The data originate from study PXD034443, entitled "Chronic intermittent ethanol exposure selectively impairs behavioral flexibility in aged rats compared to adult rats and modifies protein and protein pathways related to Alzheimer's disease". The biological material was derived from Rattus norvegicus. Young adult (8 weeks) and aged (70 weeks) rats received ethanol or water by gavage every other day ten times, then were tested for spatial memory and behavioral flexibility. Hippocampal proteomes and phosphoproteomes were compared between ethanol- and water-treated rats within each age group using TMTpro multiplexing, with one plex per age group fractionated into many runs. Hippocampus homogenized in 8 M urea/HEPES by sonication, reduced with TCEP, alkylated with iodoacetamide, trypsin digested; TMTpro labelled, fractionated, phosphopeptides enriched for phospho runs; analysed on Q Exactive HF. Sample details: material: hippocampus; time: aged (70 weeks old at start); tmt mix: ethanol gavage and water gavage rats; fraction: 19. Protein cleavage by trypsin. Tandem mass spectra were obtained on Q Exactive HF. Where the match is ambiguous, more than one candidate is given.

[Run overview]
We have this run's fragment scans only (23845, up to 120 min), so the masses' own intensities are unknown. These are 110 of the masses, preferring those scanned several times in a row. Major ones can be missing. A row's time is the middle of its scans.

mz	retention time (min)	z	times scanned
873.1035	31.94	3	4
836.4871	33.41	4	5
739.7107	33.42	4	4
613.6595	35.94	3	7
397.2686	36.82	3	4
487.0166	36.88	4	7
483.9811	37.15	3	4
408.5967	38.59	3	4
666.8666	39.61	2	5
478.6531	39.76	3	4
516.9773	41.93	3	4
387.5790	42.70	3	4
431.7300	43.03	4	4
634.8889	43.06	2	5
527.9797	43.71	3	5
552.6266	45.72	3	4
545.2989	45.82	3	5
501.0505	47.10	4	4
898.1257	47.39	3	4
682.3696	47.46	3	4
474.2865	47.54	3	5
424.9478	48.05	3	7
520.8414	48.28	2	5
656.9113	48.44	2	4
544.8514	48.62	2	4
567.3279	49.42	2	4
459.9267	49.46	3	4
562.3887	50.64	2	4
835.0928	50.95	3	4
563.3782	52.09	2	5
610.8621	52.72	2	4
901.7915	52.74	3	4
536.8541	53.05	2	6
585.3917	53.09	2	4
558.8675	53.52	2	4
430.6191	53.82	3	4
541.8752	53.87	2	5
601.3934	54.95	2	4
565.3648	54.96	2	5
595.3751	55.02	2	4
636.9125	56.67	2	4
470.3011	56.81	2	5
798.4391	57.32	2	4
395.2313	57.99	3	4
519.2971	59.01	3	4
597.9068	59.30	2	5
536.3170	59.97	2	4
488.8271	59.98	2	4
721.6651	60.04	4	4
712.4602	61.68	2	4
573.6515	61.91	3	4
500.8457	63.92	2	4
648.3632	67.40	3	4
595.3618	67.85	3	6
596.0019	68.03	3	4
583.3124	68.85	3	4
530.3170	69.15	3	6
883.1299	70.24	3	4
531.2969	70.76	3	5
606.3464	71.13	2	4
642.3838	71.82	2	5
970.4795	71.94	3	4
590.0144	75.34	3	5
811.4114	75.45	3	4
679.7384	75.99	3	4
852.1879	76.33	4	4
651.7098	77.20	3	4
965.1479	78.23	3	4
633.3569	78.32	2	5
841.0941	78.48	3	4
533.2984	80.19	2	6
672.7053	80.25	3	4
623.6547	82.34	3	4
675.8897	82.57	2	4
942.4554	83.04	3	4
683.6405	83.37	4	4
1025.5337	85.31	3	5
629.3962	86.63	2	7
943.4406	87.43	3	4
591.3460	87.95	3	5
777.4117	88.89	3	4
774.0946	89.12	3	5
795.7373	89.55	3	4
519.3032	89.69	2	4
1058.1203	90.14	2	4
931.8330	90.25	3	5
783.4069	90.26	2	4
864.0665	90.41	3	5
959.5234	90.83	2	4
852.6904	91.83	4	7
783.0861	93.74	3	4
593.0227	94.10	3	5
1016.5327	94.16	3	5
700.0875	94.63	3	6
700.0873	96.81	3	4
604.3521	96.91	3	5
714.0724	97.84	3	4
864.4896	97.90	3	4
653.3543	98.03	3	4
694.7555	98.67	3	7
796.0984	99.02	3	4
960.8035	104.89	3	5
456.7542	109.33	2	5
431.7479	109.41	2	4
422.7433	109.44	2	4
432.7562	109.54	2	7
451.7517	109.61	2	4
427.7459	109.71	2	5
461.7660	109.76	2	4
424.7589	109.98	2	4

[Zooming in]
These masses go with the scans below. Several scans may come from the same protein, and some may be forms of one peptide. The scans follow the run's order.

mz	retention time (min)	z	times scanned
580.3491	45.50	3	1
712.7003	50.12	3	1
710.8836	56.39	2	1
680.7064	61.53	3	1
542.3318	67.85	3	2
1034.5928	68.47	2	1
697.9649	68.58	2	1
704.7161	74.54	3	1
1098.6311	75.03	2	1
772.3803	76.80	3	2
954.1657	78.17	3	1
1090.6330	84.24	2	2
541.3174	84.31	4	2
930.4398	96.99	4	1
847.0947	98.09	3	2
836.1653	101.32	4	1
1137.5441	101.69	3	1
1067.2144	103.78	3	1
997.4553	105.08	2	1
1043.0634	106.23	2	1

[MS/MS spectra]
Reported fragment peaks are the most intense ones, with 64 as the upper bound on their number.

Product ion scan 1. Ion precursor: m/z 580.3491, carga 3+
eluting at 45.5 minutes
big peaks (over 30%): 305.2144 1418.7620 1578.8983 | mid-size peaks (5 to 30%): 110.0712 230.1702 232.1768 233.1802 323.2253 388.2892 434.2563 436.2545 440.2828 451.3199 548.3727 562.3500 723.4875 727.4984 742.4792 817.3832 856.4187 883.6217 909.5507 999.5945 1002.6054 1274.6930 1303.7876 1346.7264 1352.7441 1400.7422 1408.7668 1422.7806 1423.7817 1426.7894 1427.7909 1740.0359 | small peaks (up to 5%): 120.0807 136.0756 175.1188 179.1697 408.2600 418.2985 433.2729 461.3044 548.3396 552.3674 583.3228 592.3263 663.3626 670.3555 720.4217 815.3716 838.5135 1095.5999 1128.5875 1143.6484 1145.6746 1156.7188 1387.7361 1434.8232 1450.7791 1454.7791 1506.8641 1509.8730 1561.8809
Peptide matches:
1. [+304.2071]-MFSADK[+304.2071]K[+304.2071]	probable, 90%
From: 1-phosphatidylinositol 4,5-bisphosphate phosphodiesterase beta-3 (Plcb3, Q99JE6)
Fragment assignments: y1 (451.3199); y2 (883.6217); y5 (1156.7188); y6 (1303.7876); b1 (436.2545); b2 (583.3228); b3 (670.3555); b5 (856.4187); a1 (408.2600); imm. F (120.0807); tag ion (305.2144)

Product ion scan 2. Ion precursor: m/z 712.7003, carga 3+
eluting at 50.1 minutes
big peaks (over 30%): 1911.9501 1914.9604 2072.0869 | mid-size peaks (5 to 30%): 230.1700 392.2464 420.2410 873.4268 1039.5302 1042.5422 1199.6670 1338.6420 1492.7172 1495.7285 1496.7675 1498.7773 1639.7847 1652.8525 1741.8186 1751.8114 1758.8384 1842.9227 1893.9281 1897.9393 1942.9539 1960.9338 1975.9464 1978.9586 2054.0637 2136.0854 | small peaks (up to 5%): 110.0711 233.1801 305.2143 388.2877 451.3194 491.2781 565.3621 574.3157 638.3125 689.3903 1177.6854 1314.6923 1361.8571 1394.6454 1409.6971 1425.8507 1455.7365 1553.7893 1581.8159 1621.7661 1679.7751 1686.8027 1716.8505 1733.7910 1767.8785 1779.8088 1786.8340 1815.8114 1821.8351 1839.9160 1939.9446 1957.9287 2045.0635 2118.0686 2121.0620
Peptide matches:
1. [+304.2071]-DAM[+15.9949]PSDANLNSINK[+304.2071] plus a sodium ion in place of a proton (+21.982 Da), site not determined	uncertain, 40%
2. something unlisted	uncertain, 60%
From: Protein phosphatase 3 catalytic subunit alpha (Ppp3ca, P63329), if the peptide is right
Fragment assignments: y1 (451.3194); y2 (565.3621); y8 (1177.6854); y9 (1314.6923); y11 (1498.7773); y13 (1716.8505); b1 (420.2410); b2 (491.2781); b3 (638.3125); y12-CH4SO (1581.8159); y13-CH4SO (1652.8525); b3-CH4SO (574.3157); b11-CH4SO (1394.6454); b13-CH4SO (1621.7661); a1 (392.2464); precursor (2136.0854); tag ion (305.2143)

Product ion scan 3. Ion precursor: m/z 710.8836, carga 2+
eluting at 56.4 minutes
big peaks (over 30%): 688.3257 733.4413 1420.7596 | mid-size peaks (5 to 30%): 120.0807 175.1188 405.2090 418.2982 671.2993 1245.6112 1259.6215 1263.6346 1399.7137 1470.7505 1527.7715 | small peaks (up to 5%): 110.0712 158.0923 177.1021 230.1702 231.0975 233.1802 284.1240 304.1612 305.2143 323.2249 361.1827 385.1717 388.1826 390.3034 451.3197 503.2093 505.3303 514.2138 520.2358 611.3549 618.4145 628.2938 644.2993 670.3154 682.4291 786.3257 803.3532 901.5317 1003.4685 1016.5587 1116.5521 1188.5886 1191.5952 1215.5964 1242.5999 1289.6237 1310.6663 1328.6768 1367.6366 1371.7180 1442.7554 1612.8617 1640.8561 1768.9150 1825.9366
Peptide matches:
1. [+304.2071]-LSLDPADTER	secure, 99%
From: Dystonin (Dst, A0A8I5ZQD4)
Fragment assignments: y1 (175.1188); y2 (304.1612); y3 (405.2090); y4 (520.2358); y6 (688.3257); y7 (803.3532); y9 (1003.4685); b1 (418.2982); b2 (505.3303); b3 (618.4145); b4 (733.4413); b6 (901.5317); b7 (1016.5587); y1-NH3 (158.0923); y3-NH3 (388.1826); y4-NH3 (503.2093); y6-H2O (670.3154); y6-NH3 (671.2993); y7-NH3 (786.3257); a1 (390.3034); precursor (1420.7596); int. TE (231.0975); int. DPA (284.1240); int. PADT (385.1717); int. PADTE (514.2138); tag ion (305.2143)

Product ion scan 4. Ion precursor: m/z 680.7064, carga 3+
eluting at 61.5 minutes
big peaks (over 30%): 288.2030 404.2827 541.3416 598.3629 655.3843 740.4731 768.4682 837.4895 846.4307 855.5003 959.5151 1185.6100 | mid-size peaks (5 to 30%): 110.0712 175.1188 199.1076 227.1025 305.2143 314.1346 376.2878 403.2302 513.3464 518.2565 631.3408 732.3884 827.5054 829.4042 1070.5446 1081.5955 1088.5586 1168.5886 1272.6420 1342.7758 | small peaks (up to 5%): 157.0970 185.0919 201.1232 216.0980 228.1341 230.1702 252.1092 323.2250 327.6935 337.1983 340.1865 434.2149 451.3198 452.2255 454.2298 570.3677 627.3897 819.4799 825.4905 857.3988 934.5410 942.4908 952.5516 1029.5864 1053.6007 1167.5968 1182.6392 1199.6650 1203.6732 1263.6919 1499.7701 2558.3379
Peptide matches:
1. [+304.2071]-VHGGLSPEINTLDDIR	secure, 99%
From: Protein phosphatase 3 catalytic subunit alpha (Ppp3ca, P63329)
Fragment assignments: y1 (175.1188); y2 (288.2030); y3 (403.2302); y4 (518.2565); y5 (631.3408); y6 (732.3884); y7 (846.4307); y8 (959.5151); y9 (1088.5586); y10 (1185.6100); y11 (1272.6420); y14 (1499.7701); b1 (404.2827); b2 (541.3416); b3 (598.3629); b4 (655.3843); b5 (768.4682); b6 (855.5003); b7 (952.5516); b8 (1081.5955); y7-NH3 (829.4042); y8-NH3 (942.4908); y9-H2O (1070.5446); y10-H2O (1167.5968); y10-NH3 (1168.5886); b6-H2O (837.4895); b7-H2O (934.5410); a1 (376.2878); a2 (513.3464); a3 (570.3677); a4 (627.3897); a5 (740.4731); a6 (827.5054); a8 (1053.6007); int. SP-CO (157.0970); int. SP (185.0919); int. PE-CO (199.1076); int. LS (201.1232); int. NT (216.0980); int. PE (227.1025); int. IN (228.1341); int. HGG (252.1092); int. SPE (314.1346); int. PEI (340.1865); int. PEIN (454.2298); imm. H (110.0712); tag ion (305.2143)

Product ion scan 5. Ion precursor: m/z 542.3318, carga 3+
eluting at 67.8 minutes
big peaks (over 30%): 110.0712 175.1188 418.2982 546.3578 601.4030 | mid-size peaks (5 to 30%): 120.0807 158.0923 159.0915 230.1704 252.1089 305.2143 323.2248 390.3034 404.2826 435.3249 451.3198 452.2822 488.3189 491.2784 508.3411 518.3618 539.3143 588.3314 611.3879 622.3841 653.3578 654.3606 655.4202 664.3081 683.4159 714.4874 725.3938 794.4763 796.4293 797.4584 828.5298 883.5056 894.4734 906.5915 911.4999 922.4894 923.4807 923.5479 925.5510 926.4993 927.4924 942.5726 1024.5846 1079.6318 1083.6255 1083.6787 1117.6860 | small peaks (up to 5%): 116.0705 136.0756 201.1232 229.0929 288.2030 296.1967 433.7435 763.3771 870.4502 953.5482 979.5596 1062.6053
Peptide matches:
1. [+304.2071]-LQHNNLLSILR	secure, 99%
From: Protein phosphatase 3 catalytic subunit alpha (Ppp3ca, P63329)
Fragment assignments: y1 (175.1188); y2 (288.2030); y4 (488.3189); y5 (601.4030); y6 (714.4874); y7 (828.5298); y8 (942.5726); y9 (1079.6318); b1 (418.2982); b2 (546.3578); b3 (683.4159); b4 (797.4584); b5 (911.4999); b6 (1024.5846); y1-NH3 (158.0923); y8-NH3 (925.5510); y9-NH3 (1062.6053); b5-NH3 (894.4734); a1 (390.3034); a2 (518.3618); a3 (655.4202); a5 (883.5056); int. LS (201.1232); int. NN (229.0929); int. HN (252.1089); imm. H (110.0712); tag ion (305.2143)

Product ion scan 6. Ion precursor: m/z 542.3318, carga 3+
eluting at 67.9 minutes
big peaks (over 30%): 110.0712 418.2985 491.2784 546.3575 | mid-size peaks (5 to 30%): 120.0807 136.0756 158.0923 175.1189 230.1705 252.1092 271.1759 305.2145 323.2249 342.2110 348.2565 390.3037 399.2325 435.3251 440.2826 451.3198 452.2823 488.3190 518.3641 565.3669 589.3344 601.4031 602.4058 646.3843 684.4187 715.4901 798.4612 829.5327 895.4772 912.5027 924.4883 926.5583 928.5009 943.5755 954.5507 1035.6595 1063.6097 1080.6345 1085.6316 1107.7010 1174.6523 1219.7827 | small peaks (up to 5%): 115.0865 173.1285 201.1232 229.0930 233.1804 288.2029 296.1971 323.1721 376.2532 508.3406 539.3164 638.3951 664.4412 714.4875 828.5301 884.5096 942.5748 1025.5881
Same precursor as scan 5 and at about the same time. Shared peaks include that scan's b2, y1, y2, y4, y5, y6, y7 and y8.
Peptide matches:
1. [+304.2071]-LQHNNLLSILR	secure, 99%
From: Protein phosphatase 3 catalytic subunit alpha (Ppp3ca, P63329)
Fragment assignments: y1 (175.1189); y2 (288.2029); y4 (488.3190); y5 (601.4031); y6 (714.4875); y7 (828.5301); y8 (942.5748); b1 (418.2985); b2 (546.3575); b3(2+) (342.2110); b4(2+) (399.2325); y1-NH3 (158.0923); y2-NH3 (271.1759); a1 (390.3037); a2 (518.3641); int. LS-CO (173.1285); int. LS (201.1232); int. NN (229.0930); int. HN (252.1092); imm. H (110.0712); tag ion (305.2145)

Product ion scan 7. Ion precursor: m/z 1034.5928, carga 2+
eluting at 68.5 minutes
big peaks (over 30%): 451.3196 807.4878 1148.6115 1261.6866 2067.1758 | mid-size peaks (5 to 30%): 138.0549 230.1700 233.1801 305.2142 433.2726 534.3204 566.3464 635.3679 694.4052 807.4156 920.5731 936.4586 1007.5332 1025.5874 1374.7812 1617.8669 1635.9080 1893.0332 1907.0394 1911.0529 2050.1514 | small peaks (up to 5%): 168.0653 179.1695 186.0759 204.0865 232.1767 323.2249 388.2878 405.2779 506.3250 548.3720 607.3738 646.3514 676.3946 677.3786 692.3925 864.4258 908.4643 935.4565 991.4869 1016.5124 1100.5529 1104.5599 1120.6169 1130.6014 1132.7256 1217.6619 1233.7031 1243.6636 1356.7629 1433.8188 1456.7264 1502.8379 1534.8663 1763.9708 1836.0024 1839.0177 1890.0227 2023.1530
Peptide matches:
1. [+304.2071]-QTTGDEVLIIQDK[+304.2071]	secure, 99%
From: Dystonin (Dst, A0A8I5ZQD4)
Fragment assignments: y1 (451.3196); y2 (566.3464); y3 (694.4052); y4 (807.4878); y5 (920.5731); y7 (1132.7256); y10 (1433.8188); y11 (1534.8663); y12 (1635.9080); b1 (433.2726); b2 (534.3204); b3 (635.3679); b4 (692.3925); b5 (807.4156); b6 (936.4586); b8 (1148.6115); b9 (1261.6866); b10 (1374.7812); b11 (1502.8379); b12 (1617.8669); y3-H2O (676.3946); y3-NH3 (677.3786); b8-H2O (1130.6014); b10-H2O (1356.7629); a1 (405.2779); a2 (506.3250); a3 (607.3738); a6 (908.4643); a8 (1120.6169); a9 (1233.7031); precursor-H2O(2+) (1025.5874); tag ion (305.2142)

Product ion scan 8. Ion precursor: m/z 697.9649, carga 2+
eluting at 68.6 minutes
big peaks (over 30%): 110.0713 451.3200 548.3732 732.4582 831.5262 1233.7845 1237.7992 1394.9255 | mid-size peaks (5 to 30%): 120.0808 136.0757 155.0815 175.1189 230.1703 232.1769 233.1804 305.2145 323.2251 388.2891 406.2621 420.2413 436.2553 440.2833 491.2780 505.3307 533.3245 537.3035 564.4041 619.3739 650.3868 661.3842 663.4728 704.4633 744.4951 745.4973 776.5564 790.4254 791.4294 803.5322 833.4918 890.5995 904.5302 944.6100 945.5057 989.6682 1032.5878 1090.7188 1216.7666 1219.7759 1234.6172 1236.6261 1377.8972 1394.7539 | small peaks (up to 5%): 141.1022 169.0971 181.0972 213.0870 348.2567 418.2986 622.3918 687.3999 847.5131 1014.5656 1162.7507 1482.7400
Peptide matches:
1. [+304.2071]-TVNLVLK[+304.2071]	secure, 99%
From: Dystonin (Dst, A0A8I5ZQD4)
Fragment assignments: y1 (451.3200); y2 (564.4041); y3 (663.4728); y4 (776.5564); y5 (890.5995); y6 (989.6682); b1 (406.2621); b2 (505.3307); b3 (619.3739); b4 (732.4582); b5 (831.5262); b6 (944.6100); a4 (704.4633); a5 (803.5322); precursor (1394.9255); int. NLVL (440.2833); tag ion (305.2145)

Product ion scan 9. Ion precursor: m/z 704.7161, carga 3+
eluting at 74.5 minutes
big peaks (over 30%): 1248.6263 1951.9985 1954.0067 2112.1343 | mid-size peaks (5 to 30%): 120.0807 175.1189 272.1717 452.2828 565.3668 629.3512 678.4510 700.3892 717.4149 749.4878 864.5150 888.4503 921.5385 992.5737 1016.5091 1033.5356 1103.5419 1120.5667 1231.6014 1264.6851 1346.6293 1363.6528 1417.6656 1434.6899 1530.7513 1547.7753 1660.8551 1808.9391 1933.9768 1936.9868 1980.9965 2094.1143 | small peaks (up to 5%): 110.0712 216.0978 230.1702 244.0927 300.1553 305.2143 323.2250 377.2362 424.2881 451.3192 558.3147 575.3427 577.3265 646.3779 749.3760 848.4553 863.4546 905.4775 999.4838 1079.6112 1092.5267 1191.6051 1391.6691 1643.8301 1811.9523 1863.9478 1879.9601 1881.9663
Peptide matches:
1. [+304.2071]-FILADGASQGMAAFRPR	secure, 99%
From: Dystonin (Dst, A0A8I5ZQD4)
Fragment assignments: y1 (175.1189); y2 (272.1717); y4 (575.3427); y5 (646.3779); y6 (717.4149); y7 (848.4553); y8 (905.4775); y9 (1033.5356); y10 (1120.5667); y11 (1191.6051); y12 (1248.6263); y13 (1363.6528); y14 (1434.6899); y15 (1547.7753); y16 (1660.8551); b1 (452.2828); b2 (565.3668); b3 (678.4510); b4 (749.4878); b5 (864.5150); b6 (921.5385); b7 (992.5737); b8 (1079.6112); b10 (1264.6851); y4-NH3 (558.3147); y5-NH3 (629.3512); y6-NH3 (700.3892); y8-NH3 (888.4503); y9-NH3 (1016.5091); y10-NH3 (1103.5419); y12-NH3 (1231.6014); y13-NH3 (1346.6293); y14-NH3 (1417.6656); y15-NH3 (1530.7513); y16-NH3 (1643.8301); a1 (424.2881); precursor (2112.1343); int. SQ (216.0978); int. ADG (244.0927); int. LAD (300.1553); imm. F (120.0807); tag ion (305.2143)

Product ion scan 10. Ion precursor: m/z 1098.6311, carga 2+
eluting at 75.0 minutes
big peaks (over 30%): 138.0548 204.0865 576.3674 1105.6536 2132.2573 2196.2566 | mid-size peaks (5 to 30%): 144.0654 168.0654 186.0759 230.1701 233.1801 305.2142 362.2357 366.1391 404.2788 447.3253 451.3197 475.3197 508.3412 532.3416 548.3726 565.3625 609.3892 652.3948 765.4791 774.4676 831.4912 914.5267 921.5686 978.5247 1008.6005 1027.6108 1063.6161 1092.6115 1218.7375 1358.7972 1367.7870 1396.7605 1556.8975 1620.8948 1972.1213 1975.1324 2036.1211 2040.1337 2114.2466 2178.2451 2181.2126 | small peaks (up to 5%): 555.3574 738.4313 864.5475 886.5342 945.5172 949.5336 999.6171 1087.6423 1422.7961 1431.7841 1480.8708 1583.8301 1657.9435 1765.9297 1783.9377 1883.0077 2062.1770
Peptide matches:
1. [+304.2071]-GLTPTGM[+15.9949]LPSGVLSGGK[+304.2071]	secure, 99%
From: Protein phosphatase 3 catalytic subunit alpha (Ppp3ca, P63329)
Fragment assignments: y1 (451.3197); y2 (508.3412); y3 (565.3625); y4 (652.3948); y5 (765.4791); y6 (864.5475); y7 (921.5686); y8 (1008.6005); y9 (1105.6536); y10 (1218.7375); y12 (1422.7961); y14 (1620.8948); b1 (362.2357); b2 (475.3197); b3 (576.3674); b5 (774.4676); b6 (831.4912); b7 (978.5247); b12 (1431.7841); y9-H2O (1087.6423); y12-CH4SO (1358.7972); y14-CH4SO (1556.8975); y15-CH4SO (1657.9435); b7-CH4SO (914.5267); b8-CH4SO (1027.6108); b12-CH4SO (1367.7870); b13-CH4SO (1480.8708); a2 (447.3253); a3 (548.3726); precursor (2196.2566); tag ion (305.2142)

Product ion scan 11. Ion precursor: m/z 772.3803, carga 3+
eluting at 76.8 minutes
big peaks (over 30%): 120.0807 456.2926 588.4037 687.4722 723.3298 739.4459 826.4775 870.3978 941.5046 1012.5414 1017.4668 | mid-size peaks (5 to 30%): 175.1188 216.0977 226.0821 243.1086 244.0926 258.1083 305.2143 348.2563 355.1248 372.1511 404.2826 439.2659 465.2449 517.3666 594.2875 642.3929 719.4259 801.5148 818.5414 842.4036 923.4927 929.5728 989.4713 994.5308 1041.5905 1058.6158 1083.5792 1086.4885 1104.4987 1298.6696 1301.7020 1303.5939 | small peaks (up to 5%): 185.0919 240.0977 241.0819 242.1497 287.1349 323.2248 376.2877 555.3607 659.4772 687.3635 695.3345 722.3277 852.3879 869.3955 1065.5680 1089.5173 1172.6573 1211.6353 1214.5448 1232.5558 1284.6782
Peptide matches:
1. [+304.2071]-C[+57.0215]EEFFSQAADSPSVPALR	secure, 99%
From: Dystonin (Dst, A0A8I5ZQD4)
Fragment assignments: y1 (175.1188); y4 (456.2926); y5 (555.3607); y6 (642.3929); y7 (739.4459); y8 (826.4775); y9 (941.5046); y10 (1012.5414); y11 (1083.5792); y12 (1211.6353); y13 (1298.6696); b1 (465.2449); b2 (594.2875); b3 (723.3298); b4 (870.3978); b5 (1017.4668); b6 (1104.4987); b7 (1232.5558); b8 (1303.5939); y4-NH3 (439.2659); y9-H2O (923.4927); y10-H2O (994.5308); y11-H2O (1065.5680); b4-H2O (852.3879); b6-H2O (1086.4885); b7-H2O (1214.5448); a3 (695.3345); a4 (842.4036); a5 (989.4713); int. SP (185.0919); int. SQ (216.0977); int. AAD (258.1083); int. SQA (287.1349); imm. F (120.0807); tag ion (305.2143)

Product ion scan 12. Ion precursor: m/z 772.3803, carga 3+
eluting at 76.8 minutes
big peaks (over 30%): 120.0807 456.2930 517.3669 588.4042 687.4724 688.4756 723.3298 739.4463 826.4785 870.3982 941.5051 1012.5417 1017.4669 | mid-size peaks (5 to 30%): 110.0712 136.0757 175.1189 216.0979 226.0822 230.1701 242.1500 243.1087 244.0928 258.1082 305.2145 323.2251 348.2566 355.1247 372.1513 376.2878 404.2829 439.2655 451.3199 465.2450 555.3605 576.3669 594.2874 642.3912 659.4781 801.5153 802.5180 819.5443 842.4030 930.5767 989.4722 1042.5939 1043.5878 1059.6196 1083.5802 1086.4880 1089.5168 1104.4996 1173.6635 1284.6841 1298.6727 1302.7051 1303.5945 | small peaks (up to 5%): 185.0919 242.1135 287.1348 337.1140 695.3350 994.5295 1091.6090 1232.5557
Same precursor as scan 11 and at about the same time. Recurring here: that scan's y5, y6, y7, y8, y9, y10, y11 and y13.
Peptide matches:
1. [+304.2071]-C[+57.0215]EEFFSQAADSPSVPALR	secure, 99%
From: Dystonin (Dst, A0A8I5ZQD4)
Fragment assignments: y1 (175.1189); y4 (456.2930); y5 (555.3605); y6 (642.3912); y7 (739.4463); y8 (826.4785); y9 (941.5051); y10 (1012.5417); y11 (1083.5802); y13 (1298.6727); b1 (465.2450); b2 (594.2874); b3 (723.3298); b4 (870.3982); b5 (1017.4669); b6 (1104.4996); b7 (1232.5557); b8 (1303.5945); y4-NH3 (439.2655); y10-H2O (994.5295); b6-H2O (1086.4880); a3 (695.3350); a4 (842.4030); a5 (989.4722); int. SP (185.0919); int. SQ (216.0979); int. AAD (258.1082); int. SQA (287.1348); imm. F (120.0807); tag ion (305.2145)

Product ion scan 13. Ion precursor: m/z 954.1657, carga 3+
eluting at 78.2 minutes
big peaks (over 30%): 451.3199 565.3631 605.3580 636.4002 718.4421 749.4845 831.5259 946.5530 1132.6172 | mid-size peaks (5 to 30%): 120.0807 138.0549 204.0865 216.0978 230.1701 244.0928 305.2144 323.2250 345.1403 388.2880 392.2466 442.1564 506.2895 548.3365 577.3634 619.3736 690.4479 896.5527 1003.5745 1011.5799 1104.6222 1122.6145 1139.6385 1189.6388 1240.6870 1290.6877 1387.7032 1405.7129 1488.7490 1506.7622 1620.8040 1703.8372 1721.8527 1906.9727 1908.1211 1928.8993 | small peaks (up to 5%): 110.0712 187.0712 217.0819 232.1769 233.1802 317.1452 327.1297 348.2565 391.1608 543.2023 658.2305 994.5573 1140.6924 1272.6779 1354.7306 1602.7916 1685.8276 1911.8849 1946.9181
Peptide matches:
1. [+304.2071]-SGGVILN[+0.9840]GEGTDTNTQDFLANK[+304.2071]	secure, 99%
From: Dystonin (Dst, A0A8I5ZQD4)
Fragment assignments: y1 (451.3199); y2 (565.3631); y3 (636.4002); y4 (749.4845); y5 (896.5527); y6 (1011.5799); y7 (1139.6385); y8 (1240.6870); y9 (1354.7306); b1 (392.2466); b3 (506.2895); b4 (605.3580); b5 (718.4421); b6 (831.5259); b7 (946.5530); b8 (1003.5745); b9 (1132.6172); b10 (1189.6388); b11 (1290.6877); b12 (1405.7129); b13 (1506.7622); b14 (1620.8040); b15 (1721.8527); y2-NH3 (548.3365); y3-NH3 (619.3736); y6-NH3 (994.5573); y7-NH3 (1122.6145); b11-H2O (1272.6779); b12-H2O (1387.7032); b13-H2O (1488.7490); b14-H2O (1602.7916); b15-H2O (1703.8372); b17-H2O (1946.9181); a4 (577.3634); a5 (690.4479); a9 (1104.6222); int. GE (187.0712); int. TN (216.0978); int. TD (217.0819); int. QD (244.0928); int. TNT (317.1452); int. TQD-H2O (327.1297); int. TQD (345.1403); int. QDF (391.1608); imm. F (120.0807); tag ion (305.2144)

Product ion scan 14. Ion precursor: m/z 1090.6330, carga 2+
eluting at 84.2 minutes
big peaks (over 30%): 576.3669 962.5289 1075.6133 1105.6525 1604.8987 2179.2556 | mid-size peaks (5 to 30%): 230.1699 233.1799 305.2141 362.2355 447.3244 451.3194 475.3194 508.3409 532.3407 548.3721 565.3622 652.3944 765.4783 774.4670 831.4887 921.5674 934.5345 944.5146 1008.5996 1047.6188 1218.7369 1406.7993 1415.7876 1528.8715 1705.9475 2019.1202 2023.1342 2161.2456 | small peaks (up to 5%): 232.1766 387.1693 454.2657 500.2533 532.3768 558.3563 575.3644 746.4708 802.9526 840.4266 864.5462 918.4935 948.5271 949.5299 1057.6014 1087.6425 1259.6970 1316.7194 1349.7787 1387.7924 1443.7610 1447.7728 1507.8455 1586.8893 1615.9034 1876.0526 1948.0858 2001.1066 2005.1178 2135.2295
Relative to scan 10, this peptide measures about 16.00 Da lighter. Shared peaks include that scan's y3, y4, y5, y6, y7, y8, y9 and y10. Shifted by that mass: that scan's b7 to 962.5289, b12 to 1415.7876, y12 to 1406.7993, y14 to 1604.8987.
Peptide matches:
1. [+304.2071]-GLTPTGMLPSGVLSGGK[+304.2071]	secure, 99%
From: Protein phosphatase 3 catalytic subunit alpha (Ppp3ca, P63329)
Fragment assignments: y1 (451.3194); y2 (508.3409); y3 (565.3622); y4 (652.3944); y5 (765.4783); y6 (864.5462); y7 (921.5674); y8 (1008.5996); y9 (1105.6525); y10 (1218.7369); y11 (1349.7787); y12 (1406.7993); y13 (1507.8455); y14 (1604.8987); y14(2+) (802.9526); y15 (1705.9475); b1 (362.2355); b2 (475.3194); b3 (576.3669); b5 (774.4670); b6 (831.4887); b7 (962.5289); b8 (1075.6133); b10 (1259.6970); b11 (1316.7194); b12 (1415.7876); b13 (1528.8715); b14 (1615.9034); y9-H2O (1087.6425); y14-H2O (1586.8893); b3-H2O (558.3563); b7-H2O (944.5146); b8-H2O (1057.6014); a2 (447.3244); a3 (548.3721); a5 (746.4708); a7 (934.5345); a8 (1047.6188); a12 (1387.7924); int. PTGM (387.1693); int. PSGVL (454.2657); int. PTGML (500.2533); tag ion (305.2141)

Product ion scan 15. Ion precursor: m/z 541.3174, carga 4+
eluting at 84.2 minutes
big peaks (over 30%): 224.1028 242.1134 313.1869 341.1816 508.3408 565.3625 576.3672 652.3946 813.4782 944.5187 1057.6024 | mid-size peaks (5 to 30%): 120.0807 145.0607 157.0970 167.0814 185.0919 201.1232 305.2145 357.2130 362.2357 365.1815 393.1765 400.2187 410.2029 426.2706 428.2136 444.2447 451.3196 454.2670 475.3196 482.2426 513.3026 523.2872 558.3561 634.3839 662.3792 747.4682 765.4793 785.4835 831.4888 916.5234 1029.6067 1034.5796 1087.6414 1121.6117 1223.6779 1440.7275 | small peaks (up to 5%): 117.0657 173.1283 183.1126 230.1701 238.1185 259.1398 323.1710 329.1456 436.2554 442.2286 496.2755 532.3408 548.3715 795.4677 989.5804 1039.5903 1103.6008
Compared with scan 14, this peptide measures about 18.01 Da lighter. The peaks in common include that scan's b1, b2, b3, y1, y2, y3, y4 and y5. Moved by the same mass: that scan's b6 to 813.4782, b7 to 944.5187, b8 to 1057.6024.
Peptide matches:
1. [+304.2071]-GLTPT[-18.0106]GMLPSGVLSGGK[+304.2071]	probable, 85%
2. something unlisted	outside chance, 15%
From: Protein phosphatase 3 catalytic subunit alpha (Ppp3ca, P63329)
Fragment assignments: y1 (451.3196); y2 (508.3408); y3 (565.3625); y4 (652.3946); y5 (765.4793); b1 (362.2357); b2 (475.3196); b3 (576.3672); b6 (813.4782); b7 (944.5187); b8 (1057.6024); y4-H2O (634.3839); y5-H2O (747.4682); y9-H2O (1087.6414); b3-H2O (558.3561); b6-H2O (795.4677); b8-H2O (1039.5903); b10-H2O (1223.6779); a3 (548.3715); a6 (785.4835); a7 (916.5234); a8 (1029.6067); int. SG-CO (117.0657); int. SG (145.0607); int. GV (157.0970); int. PS-H2O (167.0814); int. LS-CO (173.1283); int. LS-H2O (183.1126); int. PS (185.0919); int. LS (201.1232); int. PSG-H2O (224.1028); int. PT[-18.0106]G (238.1185); int. PSG (242.1134); int. PSGV (341.1816); int. SGVL (357.2130); int. PSGVL (454.2670); int. PT[-18.0106]GML (482.2426); tag ion (305.2145)

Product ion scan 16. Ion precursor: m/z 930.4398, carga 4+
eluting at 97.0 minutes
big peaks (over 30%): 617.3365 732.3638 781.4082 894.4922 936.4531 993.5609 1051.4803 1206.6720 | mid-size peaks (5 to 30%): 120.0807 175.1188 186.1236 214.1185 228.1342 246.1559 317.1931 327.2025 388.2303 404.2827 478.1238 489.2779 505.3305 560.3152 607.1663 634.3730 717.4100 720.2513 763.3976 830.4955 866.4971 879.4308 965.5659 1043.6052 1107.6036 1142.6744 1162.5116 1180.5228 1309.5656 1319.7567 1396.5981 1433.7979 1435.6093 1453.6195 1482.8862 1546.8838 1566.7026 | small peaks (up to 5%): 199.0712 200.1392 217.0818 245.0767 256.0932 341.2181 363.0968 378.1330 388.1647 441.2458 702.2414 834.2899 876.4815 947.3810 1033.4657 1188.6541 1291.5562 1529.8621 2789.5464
Peptide matches:
1. [+304.2071]-VTEM[+15.9949]LVNVLNIC[+57.0215]SDDELGSEEDGFDGATAAAR	secure, 99%
From: Protein phosphatase 3 catalytic subunit alpha (Ppp3ca, P63329)
Fragment assignments: y1 (175.1188); y2 (246.1559); y3 (317.1931); y4 (388.2303); y5 (489.2779); y6 (560.3152); y7 (617.3365); y8 (732.3638); y9 (879.4308); y10 (936.4531); y11 (1051.4803); y12 (1180.5228); y13 (1309.5656); y14 (1396.5981); y15 (1453.6195); y16 (1566.7026); b1 (404.2827); b2 (505.3305); b3 (634.3730); b4 (781.4082); b5 (894.4922); b6 (993.5609); b7 (1107.6036); b8 (1206.6720); b9 (1319.7567); b10 (1433.7979); b11 (1546.8838); y11-H2O (1033.4657); y12-H2O (1162.5116); y13-H2O (1291.5562); y15-H2O (1435.6093); b4-CH4SO (717.4100); b4-H2O (763.3976); b5-CH4SO (830.4955); b5-H2O (876.4815); b7-CH4SO (1043.6052); b8-CH4SO (1142.6744); b8-H2O (1188.6541); b11-CH4SO (1482.8862); b11-NH3 (1529.8621); a5 (866.4971); a6 (965.5659); int. VN-CO (186.1236); int. SE-H2O (199.0712); int. LN-CO (200.1392); int. VN (214.1185); int. SE (217.0818); int. LN (228.1342); int. DE (245.0767); int. LVN (327.2025); int. LNI (341.2181); int. C[+57.0215]SD (363.0968); int. TEM[+15.9949] (378.1330); int. NIC[+57.0215] (388.1647); int. NVLN (441.2458); int. C[+57.0215]SDD (478.1238); imm. F (120.0807)

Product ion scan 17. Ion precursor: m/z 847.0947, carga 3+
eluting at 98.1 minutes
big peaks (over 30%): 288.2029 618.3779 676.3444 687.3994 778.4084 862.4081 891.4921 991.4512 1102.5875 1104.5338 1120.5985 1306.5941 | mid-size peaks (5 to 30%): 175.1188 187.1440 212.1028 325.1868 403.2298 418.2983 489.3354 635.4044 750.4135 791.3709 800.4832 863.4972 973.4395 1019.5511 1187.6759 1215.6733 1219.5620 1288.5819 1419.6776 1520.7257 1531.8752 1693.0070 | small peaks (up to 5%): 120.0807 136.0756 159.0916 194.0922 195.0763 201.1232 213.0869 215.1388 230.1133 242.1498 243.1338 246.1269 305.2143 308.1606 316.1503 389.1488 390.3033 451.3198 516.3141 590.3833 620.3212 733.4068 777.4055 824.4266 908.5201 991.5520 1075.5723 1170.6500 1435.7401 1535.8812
Peptide matches:
1. [+304.2071]-IAEC[+57.0215]LQTISDLEADC[+57.0215]LDLR	secure, 99%
From: Autophagy-related protein 16-1 (Atg16l1, A0A0G2K9U6)
Fragment assignments: y1 (175.1188); y2 (288.2029); y3 (403.2298); y4 (516.3141); y5 (676.3444); y6 (791.3709); y7 (862.4081); y8 (991.4512); y9 (1104.5338); y10 (1219.5620); y11 (1306.5941); y12 (1419.6776); y13 (1520.7257); b1 (418.2983); b2 (489.3354); b3 (618.3779); b4 (778.4084); b5 (891.4921); b6 (1019.5511); b7 (1120.5985); b10 (1435.7401); y8-H2O (973.4395); y11-H2O (1288.5819); b7-H2O (1102.5875); b8-H2O (1215.6733); a1 (390.3033); a3 (590.3833); a4 (750.4135); a5 (863.4972); a6 (991.5520); int. TI-CO (187.1440); int. IS (201.1232); int. QT-H2O (212.1028); int. TI (215.1388); int. QT (230.1133); int. LQ (242.1498); int. LE (243.1338); int. ISD (316.1503); int. DC[+57.0215]L (389.1488); tag ion (305.2143)

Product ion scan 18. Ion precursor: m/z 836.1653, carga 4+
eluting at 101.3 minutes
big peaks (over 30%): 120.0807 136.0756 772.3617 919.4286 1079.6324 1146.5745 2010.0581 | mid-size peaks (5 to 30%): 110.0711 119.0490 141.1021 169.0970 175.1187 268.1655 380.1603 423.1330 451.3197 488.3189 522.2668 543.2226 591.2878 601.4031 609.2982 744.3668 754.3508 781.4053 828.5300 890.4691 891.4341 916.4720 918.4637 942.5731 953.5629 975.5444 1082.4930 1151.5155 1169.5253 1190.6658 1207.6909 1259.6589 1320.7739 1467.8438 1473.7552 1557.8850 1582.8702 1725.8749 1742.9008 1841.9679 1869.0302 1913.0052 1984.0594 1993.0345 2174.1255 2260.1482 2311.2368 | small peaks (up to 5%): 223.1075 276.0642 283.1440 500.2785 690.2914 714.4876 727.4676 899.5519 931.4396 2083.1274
Against scan 5, this peptide measures about 1716.66 Da heavier. The peaks in common include that scan's y1, y4, y5, y6, y7, y8 and y9.
Peptide matches:
1. [+304.2071]-GC[+57.0215]SYFYSYPAVC[+57.0215]DFLQHNNLLSILR	secure, 99%
From: Protein phosphatase 3 catalytic subunit alpha (Ppp3ca, P63329)
Fragment assignments: y1 (175.1187); y4 (488.3189); y5 (601.4031); y6 (714.4876); y7 (828.5300); y8 (942.5731); y9 (1079.6324); y10 (1207.6909); y11 (1320.7739); y12 (1467.8438); y13 (1582.8702); y14 (1742.9008); y15 (1841.9679); y16 (1913.0052); y17 (2010.0581); y19 (2260.1482); b2 (522.2668); b3 (609.2982); b4 (772.3617); b5 (919.4286); b6 (1082.4930); b7 (1169.5253); y10-NH3 (1190.6658); y14-NH3 (1725.8749); y17-NH3 (1993.0345); b3-H2O (591.2878); b4-H2O (754.3508); b7-H2O (1151.5155); a4 (744.3668); a5 (891.4341); int. PA-CO (141.1021); int. PA (169.0970); int. PAV (268.1655); int. C[+57.0215]D (276.0642); int. C[+57.0215]DF (423.1330); int. PAVC[+57.0215]D (543.2226); int. PAVC[+57.0215]DF (690.2914); imm. H (110.0711); imm. F (120.0807); imm. Y (136.0756)

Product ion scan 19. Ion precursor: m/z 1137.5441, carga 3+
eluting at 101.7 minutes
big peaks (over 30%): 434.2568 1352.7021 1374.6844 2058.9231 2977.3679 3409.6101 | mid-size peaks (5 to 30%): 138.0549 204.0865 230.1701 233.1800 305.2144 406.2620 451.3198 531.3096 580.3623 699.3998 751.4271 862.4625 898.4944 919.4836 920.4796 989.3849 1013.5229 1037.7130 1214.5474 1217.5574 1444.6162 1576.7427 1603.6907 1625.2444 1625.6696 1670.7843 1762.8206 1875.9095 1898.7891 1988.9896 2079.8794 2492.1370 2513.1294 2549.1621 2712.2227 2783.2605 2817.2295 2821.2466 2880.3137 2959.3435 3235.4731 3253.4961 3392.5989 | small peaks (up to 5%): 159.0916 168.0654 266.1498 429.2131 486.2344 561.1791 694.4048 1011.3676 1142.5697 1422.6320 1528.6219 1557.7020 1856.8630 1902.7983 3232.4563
Peptide matches:
1. [+304.2071]-EPPAYGPMC[+57.0215]DILWSDPLEDFGNEK[+304.2071], carrying a sodium ion in place of a proton (+21.982 Da) at an undetermined site	probable, 90%
From: Protein phosphatase 3 catalytic subunit alpha (Ppp3ca, P63329)
Fragment assignments: y1 (451.3198); y2 (580.3623); y3 (694.4048); y4 (751.4271); y5 (898.4944); y6 (1013.5229); y7 (1142.5697); y9 (1352.7021); y11 (1576.7427); y12 (1762.8206); y13 (1875.9095); y14 (1988.9896); y18 (2492.1370); y19 (2549.1621); y20 (2712.2227); y21 (2783.2605); y22 (2880.3137); y23 (2977.3679); b1 (434.2568); b2 (531.3096); b4 (699.3998); b5 (862.4625); b6 (919.4836); b10 (1422.6320); b15 (2058.9231); b19 (2513.1294); y23-H2O (2959.3435); a1 (406.2620); int. PPA (266.1498); int. PPAY (429.2131); int. PPAYG (486.2344); imm. W (159.0916); tag ion (305.2144); b6 iso1 (920.4796)

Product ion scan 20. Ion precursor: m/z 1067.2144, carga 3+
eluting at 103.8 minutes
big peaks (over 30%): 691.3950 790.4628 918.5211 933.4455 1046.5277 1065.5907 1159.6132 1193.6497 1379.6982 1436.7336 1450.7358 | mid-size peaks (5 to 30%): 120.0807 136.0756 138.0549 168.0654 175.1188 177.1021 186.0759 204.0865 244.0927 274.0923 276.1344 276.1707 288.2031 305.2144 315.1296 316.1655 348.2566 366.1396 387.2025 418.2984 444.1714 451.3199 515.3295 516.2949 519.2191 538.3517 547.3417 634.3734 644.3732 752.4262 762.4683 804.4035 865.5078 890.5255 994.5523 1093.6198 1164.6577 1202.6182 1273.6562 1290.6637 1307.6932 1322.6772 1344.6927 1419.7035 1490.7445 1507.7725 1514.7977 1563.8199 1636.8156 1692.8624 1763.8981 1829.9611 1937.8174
Peptide matches:
1. [+304.2071]-LESGVQFQNEAEIAGYILEC[+57.0215]ENLLR	secure, 99%
From: Dystonin (Dst, A0A8I5ZQD4)
Fragment assignments: y1 (175.1188); y2 (288.2031); y4 (515.3295); y5 (644.3732); y6 (804.4035); y7 (933.4455); y8 (1046.5277); y9 (1159.6132); y10 (1322.6772); y11 (1379.6982); y12 (1450.7358); y13 (1563.8199); y14 (1692.8624); y15 (1763.8981); b1 (418.2984); b2 (547.3417); b3 (634.3734); b4 (691.3950); b5 (790.4628); b6 (918.5211); b7 (1065.5907); b8 (1193.6497); b9 (1307.6932); b10 (1436.7336); b11 (1507.7725); b12 (1636.8156); b9-NH3 (1290.6637); b10-NH3 (1419.7035); b11-NH3 (1490.7445); a5 (762.4683); a6 (890.5255); int. NE (244.0927); int. QF (276.1344); int. NEA (315.1296); int. NEAE (444.1714); int. FQNE (519.2191); imm. F (120.0807); imm. Y (136.0756); tag ion (305.2144)

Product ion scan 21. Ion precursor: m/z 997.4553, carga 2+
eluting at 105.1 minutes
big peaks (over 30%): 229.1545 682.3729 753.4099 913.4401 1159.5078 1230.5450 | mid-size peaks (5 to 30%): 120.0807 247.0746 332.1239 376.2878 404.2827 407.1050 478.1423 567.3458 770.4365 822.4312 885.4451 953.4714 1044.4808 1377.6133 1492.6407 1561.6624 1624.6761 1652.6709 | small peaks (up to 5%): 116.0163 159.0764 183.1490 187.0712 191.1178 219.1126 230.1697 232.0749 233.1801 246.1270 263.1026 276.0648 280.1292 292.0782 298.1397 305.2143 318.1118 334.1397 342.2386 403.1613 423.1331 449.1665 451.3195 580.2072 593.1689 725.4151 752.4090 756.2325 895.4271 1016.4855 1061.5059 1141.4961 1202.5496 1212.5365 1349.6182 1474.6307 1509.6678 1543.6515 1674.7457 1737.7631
Peptide matches:
1. [+304.2071]-VYDAC[+57.0215]MDAFDC[+57.0215]LPL	secure, 99%
From: Protein phosphatase 3 catalytic subunit alpha (Ppp3ca, P63329)
Fragment assignments: y2 (229.1545); y3 (342.2386); b1 (404.2827); b2 (567.3458); b3 (682.3729); b4 (753.4099); b5 (913.4401); b6 (1044.4808); b7 (1159.5078); b8 (1230.5450); b9 (1377.6133); b10 (1492.6407); b11 (1652.6709); b5-H2O (895.4271); b7-H2O (1141.4961); b8-H2O (1212.5365); b10-H2O (1474.6307); a1 (376.2878); a4 (725.4151); a5 (885.4451); a6 (1016.4855); a8 (1202.5496); a9 (1349.6182); a11 (1624.6761); int. DA-CO (159.0764); int. DA (187.0712); int. AF-CO (191.1178); int. AF (219.1126); int. AC[+57.0215] (232.0749); int. MD (247.0746); int. FD (263.1026); int. DC[+57.0215] (276.0648); int. C[+57.0215]M (292.0782); int. MDA (318.1118); int. DAF (334.1397); int. C[+57.0215]MD (407.1050); int. FDC[+57.0215] (423.1331); int. DAFD (449.1665); int. DAC[+57.0215]M (478.1423); imm. F (120.0807); tag ion (305.2143)

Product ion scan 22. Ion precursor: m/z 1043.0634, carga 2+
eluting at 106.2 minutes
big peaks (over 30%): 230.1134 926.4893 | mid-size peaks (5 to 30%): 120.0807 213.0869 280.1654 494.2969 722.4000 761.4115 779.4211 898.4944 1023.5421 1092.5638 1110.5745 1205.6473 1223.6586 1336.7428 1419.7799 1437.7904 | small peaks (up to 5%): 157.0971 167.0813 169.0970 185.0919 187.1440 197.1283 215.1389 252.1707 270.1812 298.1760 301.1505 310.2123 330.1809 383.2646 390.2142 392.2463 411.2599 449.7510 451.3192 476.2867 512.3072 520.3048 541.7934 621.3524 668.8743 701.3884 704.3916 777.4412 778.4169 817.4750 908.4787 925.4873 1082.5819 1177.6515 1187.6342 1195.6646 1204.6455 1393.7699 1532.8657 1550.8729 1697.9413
Peptide matches:
1. [+304.2071]-SQTTGFPSLITIFSAPN	secure, 99%
From: Protein phosphatase 3 catalytic subunit alpha (Ppp3ca, P63329) (or a close relative)
Fragment assignments: y2 (230.1134); y3 (301.1505); b1 (392.2463); b2 (520.3048); b3 (621.3524); b4 (722.4000); b5 (779.4211); b6 (926.4893); b7 (1023.5421); b8 (1110.5745); b9 (1223.6586); b10 (1336.7428); b11 (1437.7904); b12 (1550.8729); b13 (1697.9413); y2-NH3 (213.0869); b4-H2O (704.3916); b5-H2O (761.4115); b6-H2O (908.4787); b8-H2O (1092.5638); b9-H2O (1205.6473); b11-H2O (1419.7799); b12-H2O (1532.8657); a6 (898.4944); a8 (1082.5819); a9 (1195.6646); int. PS-CO (157.0971); int. PS-H2O (167.0813); int. AP (169.0970); int. PS (185.0919); int. IT-CO (187.1440); int. IT-H2O (197.1283); int. IT (215.1389); int. PSL-H2O (280.1654); int. PSL (298.1760); int. PSLI (411.2599); int. PSLIT (512.3072); imm. F (120.0807)

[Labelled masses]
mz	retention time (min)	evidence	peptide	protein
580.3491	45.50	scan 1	[+304.2071]-MFSADK[+304.2071]K[+304.2071]	Plcb3
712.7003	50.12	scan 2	[+304.2071]-DAM[+15.9949]PSDANLNSINK[+304.2071] with a sodium ion in place of a proton (+21.982 Da) (unlocalised) (only a guess)	Ppp3ca, if the peptide is right
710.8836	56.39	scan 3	[+304.2071]-LSLDPADTER	Dst
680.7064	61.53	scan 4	[+304.2071]-VHGGLSPEINTLDDIR	Ppp3ca
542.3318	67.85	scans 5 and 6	[+304.2071]-LQHNNLLSILR	Ppp3ca
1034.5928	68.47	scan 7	[+304.2071]-QTTGDEVLIIQDK[+304.2071]	Dst
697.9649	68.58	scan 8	[+304.2071]-TVNLVLK[+304.2071]	Dst
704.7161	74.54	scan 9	[+304.2071]-FILADGASQGMAAFRPR	Dst
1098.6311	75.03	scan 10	[+304.2071]-GLTPTGM[+15.9949]LPSGVLSGGK[+304.2071]	Ppp3ca
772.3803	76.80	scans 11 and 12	[+304.2071]-C[+57.0215]EEFFSQAADSPSVPALR	Dst
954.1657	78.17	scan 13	[+304.2071]-SGGVILN[+0.9840]GEGTDTNTQDFLANK[+304.2071]	Dst
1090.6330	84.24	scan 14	[+304.2071]-GLTPTGMLPSGVLSGGK[+304.2071]	Ppp3ca
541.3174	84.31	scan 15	[+304.2071]-GLTPT[-18.0106]GMLPSGVLSGGK[+304.2071]	Ppp3ca
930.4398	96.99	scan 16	[+304.2071]-VTEM[+15.9949]LVNVLNIC[+57.0215]SDDELGSEEDGFDGATAAAR	Ppp3ca
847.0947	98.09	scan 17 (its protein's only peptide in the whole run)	[+304.2071]-IAEC[+57.0215]LQTISDLEADC[+57.0215]LDLR	Atg16l1 (rests on one peptide)
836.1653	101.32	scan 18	[+304.2071]-GC[+57.0215]SYFYSYPAVC[+57.0215]DFLQHNNLLSILR	Ppp3ca
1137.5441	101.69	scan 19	[+304.2071]-EPPAYGPMC[+57.0215]DILWSDPLEDFGNEK[+304.2071] with a sodium ion in place of a proton (+21.982 Da); the site is not settled	Ppp3ca
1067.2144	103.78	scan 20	[+304.2071]-LESGVQFQNEAEIAGYILEC[+57.0215]ENLLR	Dst
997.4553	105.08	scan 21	[+304.2071]-VYDAC[+57.0215]MDAFDC[+57.0215]LPL	Ppp3ca
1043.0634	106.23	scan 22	[+304.2071]-SQTTGFPSLITIFSAPN	Ppp3ca (or a close relative)

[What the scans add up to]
- Scans 3, 7, 8, 9, 11, 12, 13 and 20: 7 peptides of Dystonin (Dst, A0A8I5ZQD4). These scans cover residues 596-620, 1307-1324, 1350-1356, 4550-4571, 5076-5085, 5773-5785 and 7481-7497 of its 7701 residues.
- Scans 4, 5, 6, 10, 14, 15, 16, 18, 19, 21 and 22: 8 peptides of Protein phosphatase 3 catalytic subunit alpha (Ppp3ca, P63329). These scans cover residues 174-187, 198-213, 220-243, 255-279, 294-310, 361-392 and 425-441 of its 521 residues. 1 of the peptides could also come from a close relative. Scan 2 may belong here too.